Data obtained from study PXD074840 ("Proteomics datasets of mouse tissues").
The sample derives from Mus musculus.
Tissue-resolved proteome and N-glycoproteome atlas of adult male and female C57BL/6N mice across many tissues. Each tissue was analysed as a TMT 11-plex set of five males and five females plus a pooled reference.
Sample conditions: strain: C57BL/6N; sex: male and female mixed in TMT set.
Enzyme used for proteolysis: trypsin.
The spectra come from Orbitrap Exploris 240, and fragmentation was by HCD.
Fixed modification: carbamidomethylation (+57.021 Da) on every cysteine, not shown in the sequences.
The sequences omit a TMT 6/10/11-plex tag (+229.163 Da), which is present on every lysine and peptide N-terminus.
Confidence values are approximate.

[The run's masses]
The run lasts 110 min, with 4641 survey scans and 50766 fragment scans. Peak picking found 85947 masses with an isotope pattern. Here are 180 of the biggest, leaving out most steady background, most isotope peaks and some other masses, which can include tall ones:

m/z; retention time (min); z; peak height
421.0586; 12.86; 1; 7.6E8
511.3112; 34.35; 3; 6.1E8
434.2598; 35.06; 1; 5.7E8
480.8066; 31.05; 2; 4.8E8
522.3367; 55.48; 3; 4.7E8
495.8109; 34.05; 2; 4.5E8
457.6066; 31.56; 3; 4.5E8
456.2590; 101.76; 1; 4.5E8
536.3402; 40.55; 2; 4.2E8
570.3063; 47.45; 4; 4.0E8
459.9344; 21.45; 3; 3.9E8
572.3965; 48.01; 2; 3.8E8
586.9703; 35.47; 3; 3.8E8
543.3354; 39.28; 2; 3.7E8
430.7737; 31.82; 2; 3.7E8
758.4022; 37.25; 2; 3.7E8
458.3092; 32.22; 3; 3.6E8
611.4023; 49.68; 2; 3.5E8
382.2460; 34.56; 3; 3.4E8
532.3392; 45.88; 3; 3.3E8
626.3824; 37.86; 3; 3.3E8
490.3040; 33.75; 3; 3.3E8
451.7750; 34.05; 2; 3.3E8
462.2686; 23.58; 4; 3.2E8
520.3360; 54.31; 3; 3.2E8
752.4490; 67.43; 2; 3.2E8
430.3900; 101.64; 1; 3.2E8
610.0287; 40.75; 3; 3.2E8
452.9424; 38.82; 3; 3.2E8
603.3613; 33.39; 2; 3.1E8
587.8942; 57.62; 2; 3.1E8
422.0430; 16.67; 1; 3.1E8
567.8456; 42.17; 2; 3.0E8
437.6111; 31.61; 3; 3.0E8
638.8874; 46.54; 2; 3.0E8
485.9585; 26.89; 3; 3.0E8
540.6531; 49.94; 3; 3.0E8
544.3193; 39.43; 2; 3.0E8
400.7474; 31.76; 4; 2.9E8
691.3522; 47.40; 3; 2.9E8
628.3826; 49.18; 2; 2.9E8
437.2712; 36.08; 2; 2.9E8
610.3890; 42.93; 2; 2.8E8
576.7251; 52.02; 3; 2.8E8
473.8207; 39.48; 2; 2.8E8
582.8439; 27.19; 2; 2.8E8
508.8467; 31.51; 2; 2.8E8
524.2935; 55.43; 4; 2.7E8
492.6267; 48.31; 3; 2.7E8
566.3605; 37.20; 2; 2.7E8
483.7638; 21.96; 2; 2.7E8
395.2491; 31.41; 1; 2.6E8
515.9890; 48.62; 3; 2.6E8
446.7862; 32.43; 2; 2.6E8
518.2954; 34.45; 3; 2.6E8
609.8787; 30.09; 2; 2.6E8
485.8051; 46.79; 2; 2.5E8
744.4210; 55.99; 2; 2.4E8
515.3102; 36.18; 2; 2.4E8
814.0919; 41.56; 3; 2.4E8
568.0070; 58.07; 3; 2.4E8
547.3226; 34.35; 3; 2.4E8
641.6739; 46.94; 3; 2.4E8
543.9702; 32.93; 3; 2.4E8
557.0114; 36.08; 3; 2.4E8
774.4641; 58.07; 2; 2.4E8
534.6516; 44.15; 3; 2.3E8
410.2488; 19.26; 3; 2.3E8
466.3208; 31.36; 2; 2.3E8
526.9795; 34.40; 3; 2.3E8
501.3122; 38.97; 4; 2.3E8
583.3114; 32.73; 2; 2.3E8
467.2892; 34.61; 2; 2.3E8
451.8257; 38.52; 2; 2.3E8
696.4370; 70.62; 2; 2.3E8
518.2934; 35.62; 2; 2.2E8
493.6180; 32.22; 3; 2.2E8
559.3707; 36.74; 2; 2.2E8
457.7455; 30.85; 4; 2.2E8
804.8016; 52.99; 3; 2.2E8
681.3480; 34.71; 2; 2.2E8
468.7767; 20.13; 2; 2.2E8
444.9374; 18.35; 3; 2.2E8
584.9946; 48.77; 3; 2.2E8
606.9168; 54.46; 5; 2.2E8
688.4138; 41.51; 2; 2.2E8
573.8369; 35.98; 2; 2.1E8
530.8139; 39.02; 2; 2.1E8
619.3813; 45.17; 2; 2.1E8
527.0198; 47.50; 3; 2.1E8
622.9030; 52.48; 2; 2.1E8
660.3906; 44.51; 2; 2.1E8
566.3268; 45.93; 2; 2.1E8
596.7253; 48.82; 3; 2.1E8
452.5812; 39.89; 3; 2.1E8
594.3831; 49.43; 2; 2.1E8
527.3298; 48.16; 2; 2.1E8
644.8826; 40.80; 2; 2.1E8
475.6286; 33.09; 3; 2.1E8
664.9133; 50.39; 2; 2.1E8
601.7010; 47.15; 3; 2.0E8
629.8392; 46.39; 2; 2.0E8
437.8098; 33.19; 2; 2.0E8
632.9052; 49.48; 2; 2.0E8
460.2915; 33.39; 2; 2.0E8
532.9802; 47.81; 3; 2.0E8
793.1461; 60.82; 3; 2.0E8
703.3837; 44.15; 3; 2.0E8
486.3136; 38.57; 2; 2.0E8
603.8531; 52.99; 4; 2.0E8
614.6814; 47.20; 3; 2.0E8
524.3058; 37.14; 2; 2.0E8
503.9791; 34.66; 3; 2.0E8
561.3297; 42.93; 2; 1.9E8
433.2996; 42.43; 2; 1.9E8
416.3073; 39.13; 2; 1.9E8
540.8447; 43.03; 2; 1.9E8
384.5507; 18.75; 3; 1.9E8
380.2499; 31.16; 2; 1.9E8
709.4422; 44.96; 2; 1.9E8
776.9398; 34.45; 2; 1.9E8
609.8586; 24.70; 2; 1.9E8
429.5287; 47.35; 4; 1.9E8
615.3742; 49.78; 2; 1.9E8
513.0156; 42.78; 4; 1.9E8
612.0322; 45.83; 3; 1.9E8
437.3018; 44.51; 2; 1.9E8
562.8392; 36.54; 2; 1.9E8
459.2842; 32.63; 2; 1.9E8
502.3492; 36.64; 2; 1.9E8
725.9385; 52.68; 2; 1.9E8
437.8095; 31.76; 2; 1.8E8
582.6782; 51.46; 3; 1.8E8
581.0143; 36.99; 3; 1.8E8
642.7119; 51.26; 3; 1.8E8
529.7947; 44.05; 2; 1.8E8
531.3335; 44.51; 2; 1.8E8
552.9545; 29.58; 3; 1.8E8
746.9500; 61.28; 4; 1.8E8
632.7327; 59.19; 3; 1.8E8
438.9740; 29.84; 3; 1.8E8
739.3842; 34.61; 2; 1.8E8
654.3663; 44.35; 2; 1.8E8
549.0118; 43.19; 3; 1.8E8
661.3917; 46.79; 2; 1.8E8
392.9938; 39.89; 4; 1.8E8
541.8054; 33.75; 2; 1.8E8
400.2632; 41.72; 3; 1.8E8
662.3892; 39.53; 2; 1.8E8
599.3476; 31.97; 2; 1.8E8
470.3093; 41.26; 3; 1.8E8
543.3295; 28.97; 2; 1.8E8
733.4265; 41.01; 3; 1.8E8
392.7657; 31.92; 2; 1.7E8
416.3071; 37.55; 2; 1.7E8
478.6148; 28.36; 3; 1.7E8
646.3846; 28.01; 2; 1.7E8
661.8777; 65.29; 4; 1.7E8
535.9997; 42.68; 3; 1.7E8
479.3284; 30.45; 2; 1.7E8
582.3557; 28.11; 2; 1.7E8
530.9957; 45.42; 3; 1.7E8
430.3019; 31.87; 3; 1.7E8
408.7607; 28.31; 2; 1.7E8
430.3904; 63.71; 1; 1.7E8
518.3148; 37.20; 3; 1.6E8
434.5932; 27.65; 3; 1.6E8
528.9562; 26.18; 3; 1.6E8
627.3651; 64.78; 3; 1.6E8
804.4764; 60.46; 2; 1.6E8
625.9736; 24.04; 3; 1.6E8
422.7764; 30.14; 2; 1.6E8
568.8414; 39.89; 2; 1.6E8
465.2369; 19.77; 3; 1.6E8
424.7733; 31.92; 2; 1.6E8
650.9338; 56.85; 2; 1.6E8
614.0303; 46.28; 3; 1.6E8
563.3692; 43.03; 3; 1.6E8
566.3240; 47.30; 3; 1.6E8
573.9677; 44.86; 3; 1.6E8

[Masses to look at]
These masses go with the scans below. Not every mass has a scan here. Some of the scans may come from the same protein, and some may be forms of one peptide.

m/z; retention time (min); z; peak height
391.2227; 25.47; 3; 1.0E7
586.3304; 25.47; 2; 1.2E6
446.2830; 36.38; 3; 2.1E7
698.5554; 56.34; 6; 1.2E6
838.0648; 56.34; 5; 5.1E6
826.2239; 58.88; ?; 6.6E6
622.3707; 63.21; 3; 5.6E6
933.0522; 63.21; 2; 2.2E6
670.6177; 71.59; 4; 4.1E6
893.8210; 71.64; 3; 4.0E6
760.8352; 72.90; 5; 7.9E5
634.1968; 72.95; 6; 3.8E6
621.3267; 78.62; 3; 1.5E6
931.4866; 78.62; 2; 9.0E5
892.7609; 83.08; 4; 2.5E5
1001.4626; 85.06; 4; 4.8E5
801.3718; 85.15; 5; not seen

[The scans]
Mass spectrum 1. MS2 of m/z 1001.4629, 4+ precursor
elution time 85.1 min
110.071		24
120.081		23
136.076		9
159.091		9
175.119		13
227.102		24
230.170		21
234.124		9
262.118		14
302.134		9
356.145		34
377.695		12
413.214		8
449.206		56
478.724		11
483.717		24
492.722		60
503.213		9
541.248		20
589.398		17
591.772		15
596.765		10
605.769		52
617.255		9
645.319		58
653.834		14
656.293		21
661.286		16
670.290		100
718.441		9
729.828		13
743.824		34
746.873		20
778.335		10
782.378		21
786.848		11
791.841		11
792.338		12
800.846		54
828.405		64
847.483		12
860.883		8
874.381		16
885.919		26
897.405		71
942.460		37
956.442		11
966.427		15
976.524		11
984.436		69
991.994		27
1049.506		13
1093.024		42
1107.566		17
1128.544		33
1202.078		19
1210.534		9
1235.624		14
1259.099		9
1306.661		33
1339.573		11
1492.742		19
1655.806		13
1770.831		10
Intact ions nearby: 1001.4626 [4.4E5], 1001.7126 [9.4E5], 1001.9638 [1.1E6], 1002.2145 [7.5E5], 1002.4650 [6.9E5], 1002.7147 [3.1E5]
Top candidate: WNDHDSPEEFNFASDVLDYWAQMEEEGKR
Probability: 98%
Labelled peaks:
110.071		24 "immonium H"
120.081		23 "immonium F"
136.076		9 "immonium Y"
159.091		9 "immonium W"
175.119		13 "y1"
227.102		24 "int(PE)"
230.170		21 "cleaved tag"
234.124		9 "int(FN-CO)"
262.118		14 "int(FN)"
302.134		9 "int(SDV)"
356.145		34 "int(PEE)"
377.695		12 "?"
413.214		8 "?"
449.206		56 "b5(2+)"
478.724		11 "?"
483.717		24 "b6-H2O(2+)"
492.722		60 "b6(2+)"
503.213		9 "int(PEEF)"
541.248		20 "b7(2+)"
589.398		17 "y3"
591.772		15 "?"
596.765		10 "b8-H2O(2+)"
605.769		52 "b8(2+)"
617.255		9 "int(PEEFN)"
645.319		58 "b3"
653.834		14 "y9(2+)"
656.293		21 "?"
661.286		16 "b9-H2O(2+)"
670.290		100 "b9(2+)"
718.441		9 "y4"
729.828		13 "?"
743.824		34 "b10(2+)"
746.873		20 "y10(2+)"
778.335		10 "?"
782.378		21 "b4"
786.848		11 "?"
791.841		11 "b11-H2O(2+)"
792.338		12 "b11-NH3(2+)"
800.846		54 "b11(2+)"
828.405		64 "y11(2+)"
847.483		12 "y5"
860.883		8 "?"
874.381		16 "b12(2+)"
885.919		26 "y12(2+)"
897.405		71 "b5"
942.460		37 "y13(2+)"
956.442		11 "a6"
966.427		15 "b6-H2O"
976.524		11 "y6"
984.436		69 "b6"
991.994		27 "y14(2+)"
1049.506		13 "y15(2+)"
1093.024		42 "y16(2+)"
1107.566		17 "y7"
1128.544		33 "y17(2+)"
1202.078		19 "y18(2+)"
1210.534		9 "b8"
1235.624		14 "y8"
1259.099		9 "y19(2+)"
1306.661		33 "y9"
1339.573		11 "b9"
1492.742		19 "y10"
1655.806		13 "y11"
1770.831		10 "y12"

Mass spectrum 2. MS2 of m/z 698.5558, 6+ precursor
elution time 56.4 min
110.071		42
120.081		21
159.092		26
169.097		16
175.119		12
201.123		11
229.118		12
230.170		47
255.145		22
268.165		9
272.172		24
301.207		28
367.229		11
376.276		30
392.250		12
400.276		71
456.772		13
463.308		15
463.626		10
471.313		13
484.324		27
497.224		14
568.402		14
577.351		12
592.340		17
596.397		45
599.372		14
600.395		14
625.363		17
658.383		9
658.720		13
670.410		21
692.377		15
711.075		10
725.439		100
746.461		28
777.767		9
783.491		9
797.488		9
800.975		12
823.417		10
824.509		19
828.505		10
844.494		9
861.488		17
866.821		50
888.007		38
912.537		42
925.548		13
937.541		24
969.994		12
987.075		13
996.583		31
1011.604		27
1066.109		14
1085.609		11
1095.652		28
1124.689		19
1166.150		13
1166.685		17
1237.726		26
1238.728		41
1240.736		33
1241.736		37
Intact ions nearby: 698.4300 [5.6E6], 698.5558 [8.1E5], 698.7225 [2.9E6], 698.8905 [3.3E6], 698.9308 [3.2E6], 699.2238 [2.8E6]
Top candidate: IGPVEVENALAEHPAVAESAVVSSPDKDRGEVVK
Probability: 90%
Labelled peaks:
110.071		42 "immonium H"
120.081		21 "?"
159.092		26 "?"
169.097		16 "?"
175.119		12 "?"
201.123		11 "?"
229.118		12 "?"
230.170		47 "cleaved tag"
255.145		22 "?"
268.165		9 "int(PAV)"
272.172		24 "?"
301.207		28 "?"
367.229		11 "?"
376.276		30 "y1"
392.250		12 "?"
400.276		71 "b2"
456.772		13 "?"
463.308		15 "?"
463.626		10 "y8(3+)"
471.313		13 "?"
484.324		27 "?"
497.224		14 "?"
568.402		14 "a4"
577.351		12 "?"
592.340		17 "y12(3+)"
596.397		45 "b4"
599.372		14 "?"
600.395		14 "?"
625.363		17 "y13(3+)"
658.383		9 "y14(3+)"
658.720		13 "y14(3+) isotope"
670.410		21 "?"
692.377		15 "?"
711.075		10 "y16(3+)"
725.439		100 "b5"
746.461		28 "?"
777.767		9 "y18(3+)"
783.491		9 "?"
797.488		9 "?"
800.975		12 "y10(2+)"
823.417		10 "?"
824.509		19 "b6"
828.505		10 "?"
844.494		9 "y11(2+)"
861.488		17 "?"
866.821		50 "y21(3+)"
888.007		38 "y12(2+)"
912.537		42 "?"
925.548		13 "?"
937.541		24 "y13(2+)"
969.994		12 "?"
987.075		13 "y14(2+)"
996.583		31 "?"
1011.604		27 "?"
1066.109		14 "y16(2+)"
1085.609		11 "?"
1095.652		28 "?"
1124.689		19 "?"
1166.150		13 "y18(2+)"
1166.685		17 "?"
1237.726		26 "?"
1238.728		41 "?"
1240.736		33 "?"
1241.736		37 "?"
Probable second peptide in the scan: AVAQALEVIPR (2+), giving y1 175.119, y2 272.172, b3 471.313, y4 484.324, b4 599.372, b5 670.410, b6 783.491, y7 797.488, b7 912.537, y8 925.548, y9 996.583, b8 1011.604, y10 1095.652, b9 1124.689

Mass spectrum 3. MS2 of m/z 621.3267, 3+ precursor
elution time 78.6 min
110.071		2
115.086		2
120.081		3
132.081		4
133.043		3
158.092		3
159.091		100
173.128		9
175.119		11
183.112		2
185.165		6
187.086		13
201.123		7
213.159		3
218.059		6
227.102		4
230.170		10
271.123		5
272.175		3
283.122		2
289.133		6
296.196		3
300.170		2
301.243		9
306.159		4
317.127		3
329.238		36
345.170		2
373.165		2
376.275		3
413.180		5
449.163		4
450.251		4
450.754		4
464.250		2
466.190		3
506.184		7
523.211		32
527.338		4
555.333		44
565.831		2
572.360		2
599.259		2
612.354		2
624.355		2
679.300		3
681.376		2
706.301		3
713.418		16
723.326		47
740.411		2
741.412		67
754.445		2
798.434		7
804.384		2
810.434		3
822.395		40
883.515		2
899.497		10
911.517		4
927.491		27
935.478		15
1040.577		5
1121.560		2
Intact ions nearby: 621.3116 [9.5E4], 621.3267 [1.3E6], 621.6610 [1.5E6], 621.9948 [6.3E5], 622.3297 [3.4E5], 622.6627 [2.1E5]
Top candidate: VPEWWLVTVGCMR
Probability: 99%
Labelled peaks:
110.071		2 "?"
115.086		2 "?"
120.081		3 "?"
132.081		4 "?"
133.043		3 "immonium C(cam)"
158.092		3 "y1-NH3"
159.091		100 "immonium W"
173.128		9 "int(VT-CO)"
175.119		11 "y1"
183.112		2 "int(VT-H2O)"
185.165		6 "int(LV-CO)"
187.086		13 "?"
201.123		7 "int(VT)"
213.159		3 "int(LV)"
218.059		6 "int(GC)"
227.102		4 "int(PE)"
230.170		10 "cleaved tag"
271.123		5 "?"
272.175		3 "int(WL-CO)"
283.122		2 "?"
289.133		6 "y2-NH3"
296.196		3 "?"
300.170		2 "int(WL)"
301.243		9 "a1"
306.159		4 "y2"
317.127		3 "int(VGC)"
329.238		36 "b1"
345.170		2 "int(WW-CO)"
373.165		2 "int(WW)"
376.275		3 "?"
413.180		5 "int(PEW)"
449.163		4 "y3-NH3"
450.251		4 "?"
450.754		4 "?"
464.250		2 "?"
466.190		3 "y3"
506.184		7 "y4-NH3"
523.211		32 "y4"
527.338		4 "a3"
555.333		44 "b3"
565.831		2 "?"
572.360		2 "?"
599.259		2 "int(PEWW)"
612.354		2 "?"
624.355		2 "?"
679.300		3 "?"
681.376		2 "?"
706.301		3 "y6-NH3"
713.418		16 "a4"
723.326		47 "y6"
740.411		2 "?"
741.412		67 "b4"
754.445		2 "?"
798.434		7 "?"
804.384		2 "y7-H2O"
810.434		3 "?"
822.395		40 "y7"
883.515		2 "?"
899.497		10 "a5"
911.517		4 "?"
927.491		27 "b5"
935.478		15 "y8"
1040.577		5 "b6"
1121.560		2 "y9"

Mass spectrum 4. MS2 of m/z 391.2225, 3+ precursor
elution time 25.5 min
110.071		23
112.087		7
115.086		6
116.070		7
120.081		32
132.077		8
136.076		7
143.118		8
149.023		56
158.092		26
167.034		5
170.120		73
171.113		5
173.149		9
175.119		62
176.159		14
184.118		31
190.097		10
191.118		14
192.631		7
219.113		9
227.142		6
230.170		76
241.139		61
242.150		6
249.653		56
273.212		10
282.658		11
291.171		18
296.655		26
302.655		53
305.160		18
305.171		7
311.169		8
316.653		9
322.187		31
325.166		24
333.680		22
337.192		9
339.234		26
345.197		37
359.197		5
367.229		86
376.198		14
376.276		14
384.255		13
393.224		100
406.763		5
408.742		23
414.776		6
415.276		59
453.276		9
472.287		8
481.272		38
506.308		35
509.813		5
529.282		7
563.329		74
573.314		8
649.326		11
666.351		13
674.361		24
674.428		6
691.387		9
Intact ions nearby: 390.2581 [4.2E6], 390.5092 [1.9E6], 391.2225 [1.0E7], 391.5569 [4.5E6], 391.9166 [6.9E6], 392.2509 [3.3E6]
Top candidate: HNQGLAFR
Probability: 99%
Labelled peaks:
110.071		23 "immonium H"
112.087		7 "immonium R-NH3"
115.086		6 "?"
116.070		7 "?"
120.081		32 "immonium F"
132.077		8 "?"
136.076		7 "?"
143.118		8 "int(GL-CO)"
149.023		56 "?"
158.092		26 "y1-NH3"
167.034		5 "?"
170.120		73 "?"
171.113		5 "int(GL)"
173.149		9 "?"
175.119		62 "y1"
176.159		14 "?"
184.118		31 "b1(2+)"
190.097		10 "?"
191.118		14 "int(AF-CO)"
192.631		7 "?"
219.113		9 "int(AF)"
227.142		6 "?"
230.170		76 "cleaved tag"
241.139		61 "b2(2+)"
242.150		6 "int(GLA)"
249.653		56 "?"
273.212		10 "?"
282.658		11 "?"
291.171		18 "?"
296.655		26 "b3-NH3(2+)"
302.655		53 "?"
305.160		18 "y2-NH3"
305.171		7 "b3(2+)"
311.169		8 "?"
316.653		9 "?"
322.187		31 "y2"
325.166		24 "b4-NH3(2+)"
333.680		22 "b4(2+)"
337.192		9 "?"
339.234		26 "a1"
345.197		37 "?"
359.197		5 "?"
367.229		86 "b1"
376.198		14 "y3-NH3"
376.276		14 "?"
384.255		13 "?"
393.224		100 "y3"
406.763		5 "?"
408.742		23 "?"
414.776		6 "?"
415.276		59 "?"
453.276		9 "a2"
472.287		8 "?"
481.272		38 "b2"
506.308		35 "y4"
509.813		5 "?"
529.282		7 "?"
563.329		74 "y5"
573.314		8 "?"
649.326		11 "b4-NH3"
666.351		13 "b4"
674.361		24 "y6-NH3"
674.428		6 "?"
691.387		9 "y6"

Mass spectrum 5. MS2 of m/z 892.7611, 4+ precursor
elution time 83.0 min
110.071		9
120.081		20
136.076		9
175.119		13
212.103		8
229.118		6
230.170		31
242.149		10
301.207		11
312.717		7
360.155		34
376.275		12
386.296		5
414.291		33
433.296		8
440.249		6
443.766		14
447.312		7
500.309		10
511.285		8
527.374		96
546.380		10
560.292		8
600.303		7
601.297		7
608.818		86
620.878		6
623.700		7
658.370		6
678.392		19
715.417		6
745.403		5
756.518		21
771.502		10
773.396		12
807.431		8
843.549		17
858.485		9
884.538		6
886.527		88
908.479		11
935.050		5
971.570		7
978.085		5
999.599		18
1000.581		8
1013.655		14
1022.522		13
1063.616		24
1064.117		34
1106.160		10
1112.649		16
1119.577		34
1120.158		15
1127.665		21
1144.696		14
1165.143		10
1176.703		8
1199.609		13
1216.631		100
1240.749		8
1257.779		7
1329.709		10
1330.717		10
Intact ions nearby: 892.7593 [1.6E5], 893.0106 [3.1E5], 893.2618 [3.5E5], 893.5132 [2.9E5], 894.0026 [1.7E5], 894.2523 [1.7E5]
Top candidate: AILPFDLQIIDEKGNILPPNTEGYIGIR
Probability: 99%
Labelled peaks:
110.071		9 "?"
120.081		20 "immonium F"
136.076		9 "immonium Y"
175.119		13 "y1"
212.103		8 "int(PN)"
229.118		6 "int(DL)"
230.170		31 "cleaved tag"
242.149		10 "int(LQ)"
301.207		11 "b1"
312.717		7 "?"
360.155		34 "int(PFD)"
376.275		12 "?"
386.296		5 "a2"
414.291		33 "b2"
433.296		8 "?"
440.249		6 "?"
443.766		14 "?"
447.312		7 "?"
500.309		10 "?"
511.285		8 "?"
527.374		96 "b3"
546.380		10 "?"
560.292		8 "y10(2+)"
600.303		7 "y11-NH3(2+)"
601.297		7 "int(PFDLQ)"
608.818		86 "y11(2+)"
620.878		6 "?"
623.700		7 "?"
658.370		6 "int(EKGN)"
678.392		19 "y6"
715.417		6 "int(IDEK)"
745.403		5 "?"
756.518		21 "?"
771.502		10 "b5"
773.396		12 "?"
807.431		8 "y7"
843.549		17 "?"
858.485		9 "?"
884.538		6 "?"
886.527		88 "b6"
908.479		11 "y8"
935.050		5 "?"
971.570		7 "?"
978.085		5 "b13(2+)"
999.599		18 "b7"
1000.581		8 "?"
1013.655		14 "?"
1022.522		13 "y9"
1063.616		24 "b15(2+)"
1064.117		34 "b15(2+) isotope"
1106.160		10 "?"
1112.649		16 "?"
1119.577		34 "y10"
1120.158		15 "b16(2+)"
1127.665		21 "b8"
1144.696		14 "?"
1165.143		10 "?"
1176.703		8 "b17(2+)"
1199.609		13 "y11-NH3"
1216.631		100 "y11"
1240.749		8 "b9"
1257.779		7 "?"
1329.709		10 "y12"
1330.717		10 "y12 isotope"

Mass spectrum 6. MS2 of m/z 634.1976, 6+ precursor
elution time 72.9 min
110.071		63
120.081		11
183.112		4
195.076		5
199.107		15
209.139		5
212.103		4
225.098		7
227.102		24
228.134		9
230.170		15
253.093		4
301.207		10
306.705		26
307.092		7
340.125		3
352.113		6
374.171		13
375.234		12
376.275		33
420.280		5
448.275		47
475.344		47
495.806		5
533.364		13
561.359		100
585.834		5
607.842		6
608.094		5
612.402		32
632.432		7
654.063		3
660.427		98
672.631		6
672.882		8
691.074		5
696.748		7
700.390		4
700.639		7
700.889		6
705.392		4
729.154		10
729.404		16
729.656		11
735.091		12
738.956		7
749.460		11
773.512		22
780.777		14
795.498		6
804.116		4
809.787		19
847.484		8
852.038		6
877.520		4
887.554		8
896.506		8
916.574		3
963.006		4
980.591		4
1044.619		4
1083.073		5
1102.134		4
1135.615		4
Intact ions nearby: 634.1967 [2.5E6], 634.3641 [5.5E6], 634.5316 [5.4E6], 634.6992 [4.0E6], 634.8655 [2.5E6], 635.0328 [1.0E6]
Top candidate: AFIVLNPEFLSHDQEQLIKELQHHVK
Probability: 99%
Labelled peaks:
110.071		63 "immonium H"
120.081		11 "immonium F"
183.112		4 "?"
195.076		5 "?"
199.107		15 "int(PE-CO)"
209.139		5 "?"
212.103		4 "int(NP)"
225.098		7 "int(SH)"
227.102		24 "int(PE)"
228.134		9 "int(LN)"
230.170		15 "cleaved tag"
253.093		4 "int(HD)"
301.207		10 "b1"
306.705		26 "y3(2+)"
307.092		7 "?"
340.125		3 "int(SHD)"
352.113		6 "?"
374.171		13 "int(PEF)"
375.234		12 "y4(2+)"
376.275		33 "y1"
420.280		5 "a2"
448.275		47 "b2"
475.344		47 "y2"
495.806		5 "y6(2+)"
533.364		13 "a3"
561.359		100 "b3"
585.834		5 "?"
607.842		6 "?"
608.094		5 "?"
612.402		32 "y3"
632.432		7 "a4"
654.063		3 "y12(3+)"
660.427		98 "b4"
672.631		6 "?"
672.882		8 "?"
691.074		5 "?"
696.748		7 "y13(3+)"
700.390		4 "?"
700.639		7 "?"
700.889		6 "?"
705.392		4 "?"
729.154		10 "?"
729.404		16 "?"
729.656		11 "?"
735.091		12 "y14(3+)"
738.956		7 "y8(2+)"
749.460		11 "y4"
773.512		22 "b5"
780.777		14 "y15(3+)"
795.498		6 "y9(2+)"
804.116		4 "?"
809.787		19 "y16(3+)"
847.484		8 "y17(3+)"
852.038		6 "y10(2+)"
877.520		4 "y5"
887.554		8 "b6"
896.506		8 "y18(3+)"
916.574		3 "?"
963.006		4 "?"
980.591		4 "y12(2+)"
1044.619		4 "y13(2+)"
1083.073		5 "?"
1102.134		4 "y14(2+)"
1135.615		4 "?"

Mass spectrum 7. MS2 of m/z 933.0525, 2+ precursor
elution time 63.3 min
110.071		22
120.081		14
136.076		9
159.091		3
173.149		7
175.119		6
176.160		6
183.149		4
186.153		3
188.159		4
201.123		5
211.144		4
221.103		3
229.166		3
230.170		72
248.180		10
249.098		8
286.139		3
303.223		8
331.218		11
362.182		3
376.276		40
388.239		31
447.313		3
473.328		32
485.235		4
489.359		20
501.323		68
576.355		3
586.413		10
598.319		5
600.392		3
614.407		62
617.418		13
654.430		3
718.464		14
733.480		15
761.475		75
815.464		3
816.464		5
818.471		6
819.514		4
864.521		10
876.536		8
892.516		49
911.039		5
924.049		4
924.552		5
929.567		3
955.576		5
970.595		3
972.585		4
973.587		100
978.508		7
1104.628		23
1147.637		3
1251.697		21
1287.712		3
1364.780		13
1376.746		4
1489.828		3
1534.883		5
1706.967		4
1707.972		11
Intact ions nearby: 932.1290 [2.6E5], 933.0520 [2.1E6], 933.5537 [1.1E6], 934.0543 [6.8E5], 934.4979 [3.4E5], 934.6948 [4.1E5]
Top candidate: TGIIFMPGTTQLK
Probability: 99%
Labelled peaks:
110.071		22 "?"
120.081		14 "immonium F"
136.076		9 "?"
159.091		3 "?"
173.149		7 "?"
175.119		6 "?"
176.160		6 "?"
183.149		4 "?"
186.153		3 "?"
188.159		4 "?"
201.123		5 "?"
211.144		4 "?"
221.103		3 "?"
229.166		3 "?"
230.170		72 "cleaved tag"
248.180		10 "?"
249.098		8 "?"
286.139		3 "?"
303.223		8 "a1"
331.218		11 "b1"
362.182		3 "?"
376.276		40 "y1"
388.239		31 "b2"
447.313		3 "?"
473.328		32 "a3"
485.235		4 "int(PGTTQ)"
489.359		20 "y2"
501.323		68 "b3"
576.355		3 "?"
586.413		10 "a4"
598.319		5 "int(PGTTQL)"
600.392		3 "y3-NH3"
614.407		62 "b4"
617.418		13 "y3"
654.430		3 "?"
718.464		14 "y4"
733.480		15 "a5"
761.475		75 "b5"
815.464		3 "?"
816.464		5 "?"
818.471		6 "?"
819.514		4 "y5"
864.521		10 "a6"
876.536		8 "y6"
892.516		49 "b6"
911.039		5 "?"
924.049		4 "prec-H2O(2+)"
924.552		5 "prec-H2O(2+) isotope"
929.567		3 "?"
955.576		5 "y7-H2O"
970.595		3 "?"
972.585		4 "?"
973.587		100 "y7"
978.508		7 "?"
1104.628		23 "y8"
1147.637		3 "b9"
1251.697		21 "y9"
1287.712		3 "?"
1364.780		13 "y10"
1376.746		4 "b11"
1489.828		3 "b12"
1534.883		5 "y12"
1706.967		4 "?"
1707.972		11 "?"

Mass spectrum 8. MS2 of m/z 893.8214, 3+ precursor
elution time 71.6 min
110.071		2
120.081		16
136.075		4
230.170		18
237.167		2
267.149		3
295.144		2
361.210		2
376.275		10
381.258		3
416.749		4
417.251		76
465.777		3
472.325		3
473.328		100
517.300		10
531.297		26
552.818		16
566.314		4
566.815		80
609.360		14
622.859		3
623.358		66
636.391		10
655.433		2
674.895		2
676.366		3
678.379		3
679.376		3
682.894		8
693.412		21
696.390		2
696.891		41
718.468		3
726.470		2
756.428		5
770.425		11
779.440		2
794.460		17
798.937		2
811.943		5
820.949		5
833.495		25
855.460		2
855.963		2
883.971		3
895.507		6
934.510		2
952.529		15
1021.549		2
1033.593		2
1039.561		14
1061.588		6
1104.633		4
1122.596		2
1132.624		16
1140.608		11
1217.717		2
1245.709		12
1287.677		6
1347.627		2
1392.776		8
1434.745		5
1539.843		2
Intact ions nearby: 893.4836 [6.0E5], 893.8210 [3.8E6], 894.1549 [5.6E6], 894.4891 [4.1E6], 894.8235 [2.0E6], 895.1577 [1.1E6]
Top candidate: MKDPMAIFFTSGTTGYPK
Probability: 99%
Labelled peaks:
110.071		2 "?"
120.081		16 "immonium F"
136.075		4 "immonium Y"
230.170		18 "cleaved tag"
237.167		2 "y2(2+)"
267.149		3 "int(FF-CO)"
295.144		2 "int(FF)"
361.210		2 "b1"
376.275		10 "y1"
381.258		3 "?"
416.749		4 "?"
417.251		76 "b3(2+)"
465.777		3 "b4(2+)"
472.325		3 "?"
473.328		100 "y2"
517.300		10 "?"
531.297		26 "b5(2+)"
552.818		16 "?"
566.314		4 "?"
566.815		80 "b6(2+)"
609.360		14 "?"
622.859		3 "?"
623.358		66 "b7(2+)"
636.391		10 "y3"
655.433		2 "?"
674.895		2 "?"
676.366		3 "?"
678.379		3 "?"
679.376		3 "?"
682.894		8 "?"
693.412		21 "y4"
696.390		2 "?"
696.891		41 "b8(2+)"
718.468		3 "b2"
726.470		2 "?"
756.428		5 "?"
770.425		11 "b9(2+)"
779.440		2 "?"
794.460		17 "y5"
798.937		2 "?"
811.943		5 "b10-H2O(2+)"
820.949		5 "b10(2+)"
833.495		25 "b3"
855.460		2 "b11-H2O(2+)"
855.963		2 "b11-H2O(2+) isotope"
883.971		3 "b12-H2O(2+)"
895.507		6 "y6"
934.510		2 "y7-H2O"
952.529		15 "y7"
1021.549		2 "y8-H2O"
1033.593		2 "a5"
1039.561		14 "y8"
1061.588		6 "b5"
1104.633		4 "a6"
1122.596		2 "y9-H2O"
1132.624		16 "b6"
1140.608		11 "y9"
1217.717		2 "a7"
1245.709		12 "b7"
1287.677		6 "y10"
1347.627		2 "?"
1392.776		8 "b8"
1434.745		5 "y11"
1539.843		2 "b9"

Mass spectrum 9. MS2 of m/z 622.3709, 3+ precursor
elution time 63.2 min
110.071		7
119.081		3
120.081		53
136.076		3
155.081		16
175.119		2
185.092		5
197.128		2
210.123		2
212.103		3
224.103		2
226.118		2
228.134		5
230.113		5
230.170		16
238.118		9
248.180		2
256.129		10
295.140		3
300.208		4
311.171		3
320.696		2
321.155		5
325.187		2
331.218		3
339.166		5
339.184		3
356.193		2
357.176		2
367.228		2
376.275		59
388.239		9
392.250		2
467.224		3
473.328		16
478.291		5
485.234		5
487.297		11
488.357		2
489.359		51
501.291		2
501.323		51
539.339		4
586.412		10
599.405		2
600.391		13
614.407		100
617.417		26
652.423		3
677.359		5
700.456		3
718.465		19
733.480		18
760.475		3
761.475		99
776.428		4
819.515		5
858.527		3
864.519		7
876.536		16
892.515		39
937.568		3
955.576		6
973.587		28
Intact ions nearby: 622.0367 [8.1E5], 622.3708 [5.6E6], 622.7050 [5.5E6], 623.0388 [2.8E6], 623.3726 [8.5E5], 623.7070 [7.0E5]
The same neutral mass as scan 7, in a different charge state and at about the same time. Recurring here: that scan's b6, y1, y2, y3, y4, y5, y6 and y7.
Top candidate: TGIIFMPGTTQLK
Probability: 99%
Labelled peaks:
110.071		7 "?"
119.081		3 "?"
120.081		53 "immonium F"
136.076		3 "?"
155.081		16 "int(PG)"
175.119		2 "?"
185.092		5 "?"
197.128		2 "?"
210.123		2 "?"
212.103		3 "int(TQ-H2O)"
224.103		2 "?"
226.118		2 "?"
228.134		5 "?"
230.113		5 "int(TQ)"
230.170		16 "cleaved tag"
238.118		9 "int(PGT-H2O)"
248.180		2 "?"
256.129		10 "int(PGT)"
295.140		3 "?"
300.208		4 "?"
311.171		3 "?"
320.696		2 "?"
321.155		5 "?"
325.187		2 "?"
331.218		3 "b1"
339.166		5 "?"
339.184		3 "?"
356.193		2 "?"
357.176		2 "int(PGTT)"
367.228		2 "?"
376.275		59 "y1"
388.239		9 "b2"
392.250		2 "?"
467.224		3 "?"
473.328		16 "a3"
478.291		5 "y7-H2O(2+)"
485.234		5 "int(PGTTQ)"
487.297		11 "y7(2+)"
488.357		2 "?"
489.359		51 "y2"
501.291		2 "?"
501.323		51 "b3"
539.339		4 "?"
586.412		10 "a4"
599.405		2 "y3-H2O"
600.391		13 "y3-NH3"
614.407		100 "b4"
617.417		26 "y3"
652.423		3 "?"
677.359		5 "?"
700.456		3 "y4-H2O"
718.465		19 "y4"
733.480		18 "a5"
760.475		3 "?"
761.475		99 "b5"
776.428		4 "?"
819.515		5 "y5"
858.527		3 "y6-H2O"
864.519		7 "a6"
876.536		16 "y6"
892.515		39 "b6"
937.568		3 "?"
955.576		6 "y7-H2O"
973.587		28 "y7"

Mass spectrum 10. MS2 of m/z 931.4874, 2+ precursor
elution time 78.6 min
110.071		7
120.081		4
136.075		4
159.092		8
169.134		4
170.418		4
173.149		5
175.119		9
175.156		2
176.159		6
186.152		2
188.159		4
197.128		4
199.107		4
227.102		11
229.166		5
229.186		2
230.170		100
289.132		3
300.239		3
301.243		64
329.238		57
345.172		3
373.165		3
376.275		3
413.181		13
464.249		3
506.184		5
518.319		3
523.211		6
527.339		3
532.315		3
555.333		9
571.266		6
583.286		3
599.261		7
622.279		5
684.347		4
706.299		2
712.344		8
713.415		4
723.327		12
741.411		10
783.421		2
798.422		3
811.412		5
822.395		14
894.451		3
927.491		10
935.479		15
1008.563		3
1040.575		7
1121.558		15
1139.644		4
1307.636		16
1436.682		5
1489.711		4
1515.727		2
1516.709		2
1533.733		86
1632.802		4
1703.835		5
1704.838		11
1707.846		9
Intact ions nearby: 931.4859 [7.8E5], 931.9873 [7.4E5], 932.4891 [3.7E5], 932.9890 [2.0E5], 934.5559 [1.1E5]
The same neutral mass as scan 3, in a different charge state and at about the same time. The peaks in common include scan 3's b5, b6, y1, y4, y6, y7, y8 and y9.
Top candidate: VPEWWLVTVGCMR
Probability: 99%
Labelled peaks:
110.071		7 "?"
120.081		4 "?"
136.075		4 "?"
159.092		8 "immonium W"
169.134		4 "?"
170.418		4 "?"
173.149		5 "?"
175.119		9 "y1"
175.156		2 "?"
176.159		6 "?"
186.152		2 "?"
188.159		4 "?"
197.128		4 "?"
199.107		4 "int(PE-CO)"
227.102		11 "int(PE)"
229.166		5 "?"
229.186		2 "?"
230.170		100 "cleaved tag"
289.132		3 "y2-NH3"
300.239		3 "?"
301.243		64 "a1"
329.238		57 "b1"
345.172		3 "int(WW-CO)"
373.165		3 "int(WW)"
376.275		3 "?"
413.181		13 "int(PEW)"
464.249		3 "?"
506.184		5 "y4-NH3"
518.319		3 "?"
523.211		6 "y4"
527.339		3 "a3"
532.315		3 "?"
555.333		9 "b3"
571.266		6 "?"
583.286		3 "?"
599.261		7 "int(PEWW)"
622.279		5 "y5"
684.347		4 "?"
706.299		2 "y6-NH3"
712.344		8 "int(PEWWL)"
713.415		4 "a4"
723.327		12 "y6"
741.411		10 "b4"
783.421		2 "?"
798.422		3 "?"
811.412		5 "int(PEWWLV)"
822.395		14 "y7"
894.451		3 "?"
927.491		10 "b5"
935.479		15 "y8"
1008.563		3 "?"
1040.575		7 "b6"
1121.558		15 "y9"
1139.644		4 "b7"
1307.636		16 "y10"
1436.682		5 "y11"
1489.711		4 "?"
1515.727		2 "y12-H2O"
1516.709		2 "y12-NH3"
1533.733		86 "y12"
1632.802		4 "?"
1703.835		5 "?"
1704.838		11 "?"
1707.846		9 "?"

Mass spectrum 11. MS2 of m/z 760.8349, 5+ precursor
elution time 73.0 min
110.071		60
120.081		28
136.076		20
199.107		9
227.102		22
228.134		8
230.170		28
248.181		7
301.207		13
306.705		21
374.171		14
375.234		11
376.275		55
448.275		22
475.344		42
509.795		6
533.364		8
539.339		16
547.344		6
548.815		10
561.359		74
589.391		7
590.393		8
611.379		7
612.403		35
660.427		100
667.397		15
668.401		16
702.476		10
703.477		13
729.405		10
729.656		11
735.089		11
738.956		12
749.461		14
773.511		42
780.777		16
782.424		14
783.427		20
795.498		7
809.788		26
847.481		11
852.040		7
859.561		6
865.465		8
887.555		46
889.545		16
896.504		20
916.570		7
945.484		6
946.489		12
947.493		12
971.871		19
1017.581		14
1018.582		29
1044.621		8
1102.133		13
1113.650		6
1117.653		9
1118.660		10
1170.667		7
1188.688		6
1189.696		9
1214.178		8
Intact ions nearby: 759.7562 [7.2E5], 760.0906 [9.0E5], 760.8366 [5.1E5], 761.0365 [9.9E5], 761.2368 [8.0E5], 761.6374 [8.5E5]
Same neutral mass as scan 6, at another charge and at about the same time. Recurring here: scan 6's y10(2+), y13(2+), y14(2+), y14(3+), y15(3+), y16(3+), y17(3+) and y18(3+).
Top candidate: AFIVLNPEFLSHDQEQLIKELQHHVK
Probability: 99%
Labelled peaks:
110.071		60 "immonium H"
120.081		28 "immonium F"
136.076		20 "?"
199.107		9 "int(PE-CO)"
227.102		22 "int(PE)"
228.134		8 "int(LN)"
230.170		28 "cleaved tag"
248.181		7 "?"
301.207		13 "b1"
306.705		21 "y3(2+)"
374.171		14 "int(PEF)"
375.234		11 "y4(2+)"
376.275		55 "y1"
448.275		22 "b2"
475.344		42 "y2"
509.795		6 "?"
533.364		8 "a3"
539.339		16 "?"
547.344		6 "?"
548.815		10 "?"
561.359		74 "b3"
589.391		7 "?"
590.393		8 "?"
611.379		7 "?"
612.403		35 "y3"
660.427		100 "b4"
667.397		15 "?"
668.401		16 "?"
702.476		10 "?"
703.477		13 "?"
729.405		10 "?"
729.656		11 "?"
735.089		11 "y14(3+)"
738.956		12 "y8(2+)"
749.461		14 "y4"
773.511		42 "b5"
780.777		16 "y15(3+)"
782.424		14 "?"
783.427		20 "?"
795.498		7 "y9(2+)"
809.788		26 "y16(3+)"
847.481		11 "y17(3+)"
852.040		7 "y10(2+)"
859.561		6 "a6"
865.465		8 "?"
887.555		46 "b6"
889.545		16 "?"
896.504		20 "y18(3+)"
916.570		7 "?"
945.484		6 "?"
946.489		12 "?"
947.493		12 "?"
971.871		19 "y20(3+)"
1017.581		14 "?"
1018.582		29 "?"
1044.621		8 "y13(2+)"
1102.133		13 "y14(2+)"
1113.650		6 "b8"
1117.653		9 "?"
1118.660		10 "?"
1170.667		7 "y15(2+)"
1188.688		6 "?"
1189.696		9 "?"
1214.178		8 "y16(2+)"

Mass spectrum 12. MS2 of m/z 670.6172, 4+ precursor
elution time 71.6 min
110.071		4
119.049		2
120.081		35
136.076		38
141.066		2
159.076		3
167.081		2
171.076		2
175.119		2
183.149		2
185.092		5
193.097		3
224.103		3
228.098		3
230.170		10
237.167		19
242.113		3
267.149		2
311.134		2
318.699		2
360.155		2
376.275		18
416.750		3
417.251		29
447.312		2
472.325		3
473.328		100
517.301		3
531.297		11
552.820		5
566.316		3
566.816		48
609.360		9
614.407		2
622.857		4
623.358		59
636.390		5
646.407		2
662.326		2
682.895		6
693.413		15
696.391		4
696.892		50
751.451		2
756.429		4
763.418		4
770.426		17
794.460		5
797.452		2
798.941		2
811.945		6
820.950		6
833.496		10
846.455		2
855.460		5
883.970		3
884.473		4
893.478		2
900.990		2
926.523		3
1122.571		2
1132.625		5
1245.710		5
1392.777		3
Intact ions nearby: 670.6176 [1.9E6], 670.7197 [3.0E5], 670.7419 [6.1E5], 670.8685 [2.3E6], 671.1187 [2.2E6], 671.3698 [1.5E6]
Same neutral mass as scan 8, at another charge and at about the same time. Recurring here: that scan's b9(2+), b10(2+), y1, y2, y2(2+), y3, y4 and y5.
Top candidate: MKDPMAIFFTSGTTGYPK
Probability: 99%
Labelled peaks:
110.071		4 "?"
119.049		2 "?"
120.081		35 "immonium F"
136.076		38 "immonium Y"
141.066		2 "int(GT-H2O)"
159.076		3 "int(GT)"
167.081		2 "?"
171.076		2 "?"
175.119		2 "?"
183.149		2 "?"
185.092		5 "?"
193.097		3 "?"
224.103		3 "?"
228.098		3 "?"
230.170		10 "cleaved tag"
237.167		19 "y2(2+)"
242.113		3 "?"
267.149		2 "?"
311.134		2 "?"
318.699		2 "y3(2+)"
360.155		2 "?"
376.275		18 "y1"
416.750		3 "?"
417.251		29 "b3(2+)"
447.312		2 "?"
472.325		3 "?"
473.328		100 "y2"
517.301		3 "?"
531.297		11 "b5(2+)"
552.820		5 "?"
566.316		3 "?"
566.816		48 "b6(2+)"
609.360		9 "?"
614.407		2 "?"
622.857		4 "?"
623.358		59 "b7(2+)"
636.390		5 "y3"
646.407		2 "?"
662.326		2 "?"
682.895		6 "?"
693.413		15 "y4"
696.391		4 "?"
696.892		50 "b8(2+)"
751.451		2 "?"
756.429		4 "?"
763.418		4 "?"
770.426		17 "b9(2+)"
794.460		5 "y5"
797.452		2 "?"
798.941		2 "?"
811.945		6 "b10-H2O(2+)"
820.950		6 "b10(2+)"
833.496		10 "b3"
846.455		2 "?"
855.460		5 "b11-H2O(2+)"
883.970		3 "b12-H2O(2+)"
884.473		4 "b12-H2O(2+) isotope"
893.478		2 "?"
900.990		2 "?"
926.523		3 "?"
1122.571		2 "?"
1132.625		5 "b6"
1245.710		5 "b7"
1392.777		3 "b8"

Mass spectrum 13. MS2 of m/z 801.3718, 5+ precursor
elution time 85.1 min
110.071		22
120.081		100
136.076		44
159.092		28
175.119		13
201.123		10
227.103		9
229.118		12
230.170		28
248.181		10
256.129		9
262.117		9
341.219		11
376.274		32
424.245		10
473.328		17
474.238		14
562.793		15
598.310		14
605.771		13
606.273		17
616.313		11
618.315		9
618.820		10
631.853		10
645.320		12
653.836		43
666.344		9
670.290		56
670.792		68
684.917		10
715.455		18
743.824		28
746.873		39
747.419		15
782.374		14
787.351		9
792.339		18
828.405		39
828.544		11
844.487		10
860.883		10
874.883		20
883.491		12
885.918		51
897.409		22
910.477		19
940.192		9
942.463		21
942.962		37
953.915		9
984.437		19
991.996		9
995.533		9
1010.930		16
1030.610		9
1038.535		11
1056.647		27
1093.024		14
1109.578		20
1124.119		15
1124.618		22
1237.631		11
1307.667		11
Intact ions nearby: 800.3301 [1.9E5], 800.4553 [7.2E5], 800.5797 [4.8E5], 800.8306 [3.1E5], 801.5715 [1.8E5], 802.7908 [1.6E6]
The same neutral mass as scan 1, in a different charge state and at about the same time. Shared peaks include that scan's y1, y9(2+), y10(2+), y11(2+), y12(2+), y13(2+), y14(2+) and y16(2+).
Top candidate: WNDHDSPEEFNFASDVLDYWAQMEEEGKR
Probability: 99%
Labelled peaks:
110.071		22 "immonium H"
120.081		100 "immonium F"
136.076		44 "immonium Y"
159.092		28 "immonium W"
175.119		13 "y1"
201.123		10 "int(LD-CO)"
227.103		9 "int(PE)"
229.118		12 "int(LD)"
230.170		28 "cleaved tag"
248.181		10 "?"
256.129		9 "?"
262.117		9 "int(FN)"
341.219		11 "?"
376.274		32 "?"
424.245		10 "y5(2+)"
473.328		17 "?"
474.238		14 "?"
562.793		15 "?"
598.310		14 "?"
605.771		13 "b8(2+)"
606.273		17 "b8(2+) isotope"
616.313		11 "?"
618.315		9 "y8(2+)"
618.820		10 "y8(2+) isotope"
631.853		10 "?"
645.320		12 "b3"
653.836		43 "y9(2+)"
666.344		9 "?"
670.290		56 "b9(2+)"
670.792		68 "b9(2+) isotope"
684.917		10 "?"
715.455		18 "?"
743.824		28 "b10(2+)"
746.873		39 "y10(2+)"
747.419		15 "?"
782.374		14 "b4"
787.351		9 "?"
792.339		18 "b11-NH3(2+)"
828.405		39 "y11(2+)"
828.544		11 "?"
844.487		10 "?"
860.883		10 "?"
874.883		20 "?"
883.491		12 "?"
885.918		51 "y12(2+)"
897.409		22 "b5"
910.477		19 "?"
940.192		9 "?"
942.463		21 "y13(2+)"
942.962		37 "y13(2+) isotope"
953.915		9 "?"
984.437		19 "b6"
991.996		9 "y14(2+)"
995.533		9 "?"
1010.930		16 "b15(2+)"
1030.610		9 "?"
1038.535		11 "?"
1056.647		27 "?"
1093.024		14 "y16(2+)"
1109.578		20 "?"
1124.119		15 "?"
1124.618		22 "?"
1237.631		11 "?"
1307.667		11 "?"

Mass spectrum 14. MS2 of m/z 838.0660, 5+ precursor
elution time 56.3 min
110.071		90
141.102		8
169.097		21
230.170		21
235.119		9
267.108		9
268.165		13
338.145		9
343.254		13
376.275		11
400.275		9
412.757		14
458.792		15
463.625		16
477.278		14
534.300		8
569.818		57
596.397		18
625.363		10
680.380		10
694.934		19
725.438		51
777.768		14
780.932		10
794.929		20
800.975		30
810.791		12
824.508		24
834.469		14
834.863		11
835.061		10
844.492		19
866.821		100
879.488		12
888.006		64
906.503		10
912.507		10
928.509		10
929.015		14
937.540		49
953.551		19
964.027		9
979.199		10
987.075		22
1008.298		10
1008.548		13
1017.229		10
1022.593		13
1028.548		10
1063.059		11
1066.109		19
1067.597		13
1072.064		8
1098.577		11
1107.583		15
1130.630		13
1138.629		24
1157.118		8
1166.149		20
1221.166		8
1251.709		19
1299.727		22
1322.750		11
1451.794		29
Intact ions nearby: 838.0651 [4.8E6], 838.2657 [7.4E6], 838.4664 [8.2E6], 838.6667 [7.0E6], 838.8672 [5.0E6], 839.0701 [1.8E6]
The same neutral mass as scan 2, at another charge and at about the same time. Shared peaks include scan 2's y12(2+), y13(2+), y13(3+), y14(2+), y16(2+), y18(2+), y18(3+) and y21(3+).
Top candidate: IGPVEVENALAEHPAVAESAVVSSPDKDRGEVVK
Probability: 99%
Labelled peaks:
110.071		90 "immonium H"
141.102		8 "int(PA-CO)"
169.097		21 "int(PA)"
230.170		21 "cleaved tag"
235.119		9 "int(HP)"
267.108		9 "int(EH)"
268.165		13 "int(PAV)"
338.145		9 "int(AEH)"
343.254		13 "b1"
376.275		11 "y1"
400.275		9 "b2"
412.757		14 "?"
458.792		15 "y6(2+)"
463.625		16 "y8(3+)"
477.278		14 "?"
534.300		8 "?"
569.818		57 "?"
596.397		18 "b4"
625.363		10 "y13(3+)"
680.380		10 "?"
694.934		19 "y8(2+)"
725.438		51 "b5"
777.768		14 "y18(3+)"
780.932		10 "?"
794.929		20 "b13(2+)"
800.975		30 "y10(2+)"
810.791		12 "y19(3+)"
824.508		24 "b6"
834.469		14 "y20(3+)"
834.863		11 "?"
835.061		10 "?"
844.492		19 "y11(2+)"
866.821		100 "y21(3+)"
879.488		12 "y12-NH3(2+)"
888.006		64 "y12(2+)"
906.503		10 "?"
912.507		10 "y22(3+)"
928.509		10 "b16(2+)"
929.015		14 "b16(2+) isotope"
937.540		49 "y13(2+)"
953.551		19 "b7"
964.027		9 "b17(2+)"
979.199		10 "y24(3+)"
987.075		22 "y14(2+)"
1008.298		10 "?"
1008.548		13 "?"
1017.229		10 "?"
1022.593		13 "y15(2+)"
1028.548		10 "b18(2+)"
1063.059		11 "b19-H2O(2+)"
1066.109		19 "y16(2+)"
1067.597		13 "b8"
1072.064		8 "b19(2+)"
1098.577		11 "b20-H2O(2+)"
1107.583		15 "b20(2+)"
1130.630		13 "y17(2+)"
1138.629		24 "b9"
1157.118		8 "b21(2+)"
1166.149		20 "y18(2+)"
1221.166		8 "?"
1251.709		19 "b10"
1299.727		22 "y21(2+)"
1322.750		11 "b11"
1451.794		29 "b12"

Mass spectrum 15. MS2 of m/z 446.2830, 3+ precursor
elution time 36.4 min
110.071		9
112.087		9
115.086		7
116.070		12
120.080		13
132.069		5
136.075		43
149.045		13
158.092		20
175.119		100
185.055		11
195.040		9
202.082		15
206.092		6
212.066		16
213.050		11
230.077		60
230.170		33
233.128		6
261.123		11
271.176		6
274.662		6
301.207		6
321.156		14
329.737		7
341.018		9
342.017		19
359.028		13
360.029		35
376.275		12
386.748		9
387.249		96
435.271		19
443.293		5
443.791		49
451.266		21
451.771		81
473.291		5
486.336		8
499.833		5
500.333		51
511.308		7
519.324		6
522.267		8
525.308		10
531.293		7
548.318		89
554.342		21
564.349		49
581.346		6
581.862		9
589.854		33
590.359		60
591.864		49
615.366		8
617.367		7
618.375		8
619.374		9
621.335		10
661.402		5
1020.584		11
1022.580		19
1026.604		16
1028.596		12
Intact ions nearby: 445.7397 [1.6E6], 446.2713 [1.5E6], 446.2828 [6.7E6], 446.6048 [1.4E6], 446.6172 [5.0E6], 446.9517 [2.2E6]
Top candidate: AKDILYR
Probability: 75%
Lower-ranked matches: AKDLLYR - 25%
Leucine and isoleucine cannot be told apart here.
Labelled peaks (top candidate):
110.071		9 "?"
112.087		9 "immonium R-NH3"
115.086		7 "?"
116.070		12 "?"
120.080		13 "?"
132.069		5 "?"
136.075		43 "immonium Y"
149.045		13 "?"
158.092		20 "y1-NH3"
175.119		100 "y1"
185.055		11 "?"
195.040		9 "?"
202.082		15 "?"
206.092		6 "?"
212.066		16 "?"
213.050		11 "?"
230.077		60 "?"
230.170		33 "cleaved tag"
233.128		6 "?"
261.123		11 "?"
271.176		6 "?"
274.662		6 "?"
301.207		6 "b1"
321.156		14 "y2-NH3"
329.737		7 "b2(2+)"
341.018		9 "?"
342.017		19 "?"
359.028		13 "?"
360.029		35 "?"
376.275		12 "?"
386.748		9 "?"
387.249		96 "b3(2+)"
435.271		19 "?"
443.293		5 "?"
443.791		49 "b4(2+)"
451.266		21 "y3"
451.771		81 "?"
473.291		5 "?"
486.336		8 "?"
499.833		5 "?"
500.333		51 "b5(2+)"
511.308		7 "?"
519.324		6 "?"
522.267		8 "?"
525.308		10 "?"
531.293		7 "?"
548.318		89 "?"
554.342		21 "?"
564.349		49 "y4"
581.346		6 "?"
581.862		9 "b6(2+)"
589.854		33 "?"
590.359		60 "?"
591.864		49 "?"
615.366		8 "?"
617.367		7 "?"
618.375		8 "?"
619.374		9 "?"
621.335		10 "?"
661.402		5 "?"
1020.584		11 "?"
1022.580		19 "?"
1026.604		16 "?"
1028.596		12 "?"

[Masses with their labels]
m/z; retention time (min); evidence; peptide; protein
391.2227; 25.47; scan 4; HNQGLAFR; Acsm1
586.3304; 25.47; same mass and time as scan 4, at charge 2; HNQGLAFR; Acsm1
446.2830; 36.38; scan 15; AKDILYR (I or L uncertain); Acsm1 (or a close relative)
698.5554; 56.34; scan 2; IGPVEVENALAEHPAVAESAVVSSPDKDRGEVVK; Acsm1
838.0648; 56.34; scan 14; IGPVEVENALAEHPAVAESAVVSSPDKDRGEVVK; Acsm1
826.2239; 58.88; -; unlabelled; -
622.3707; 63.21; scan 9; TGIIFMPGTTQLK; Acsm1
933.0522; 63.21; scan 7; TGIIFMPGTTQLK; Acsm1
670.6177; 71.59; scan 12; MKDPMAIFFTSGTTGYPK; Acsm1
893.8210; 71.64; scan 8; MKDPMAIFFTSGTTGYPK; Acsm1
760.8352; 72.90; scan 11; AFIVLNPEFLSHDQEQLIKELQHHVK; Acsm1
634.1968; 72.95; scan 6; AFIVLNPEFLSHDQEQLIKELQHHVK; Acsm1
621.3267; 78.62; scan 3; VPEWWLVTVGCMR; Acsm1
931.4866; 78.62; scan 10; VPEWWLVTVGCMR; Acsm1
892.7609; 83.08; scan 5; AILPFDLQIIDEKGNILPPNTEGYIGIR; Acsm1
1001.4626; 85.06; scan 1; WNDHDSPEEFNFASDVLDYWAQMEEEGKR; Acsm1
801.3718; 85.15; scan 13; WNDHDSPEEFNFASDVLDYWAQMEEEGKR; Acsm1

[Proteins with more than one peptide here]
- Scans 1, 2, 3, 4, 5, 6, 7, 8, 9, 10, 11, 12, 13, 14 and 15: 9 peptides of Acyl-coenzyme A synthetase ACSM1, mitochondrial (Acsm1, Q91VA0). These scans cover residues 36-64, 117-149, 213-230, 234-241, 388-415 and 475-534 of its 573 residues. 1 of the peptides could also come from a close relative.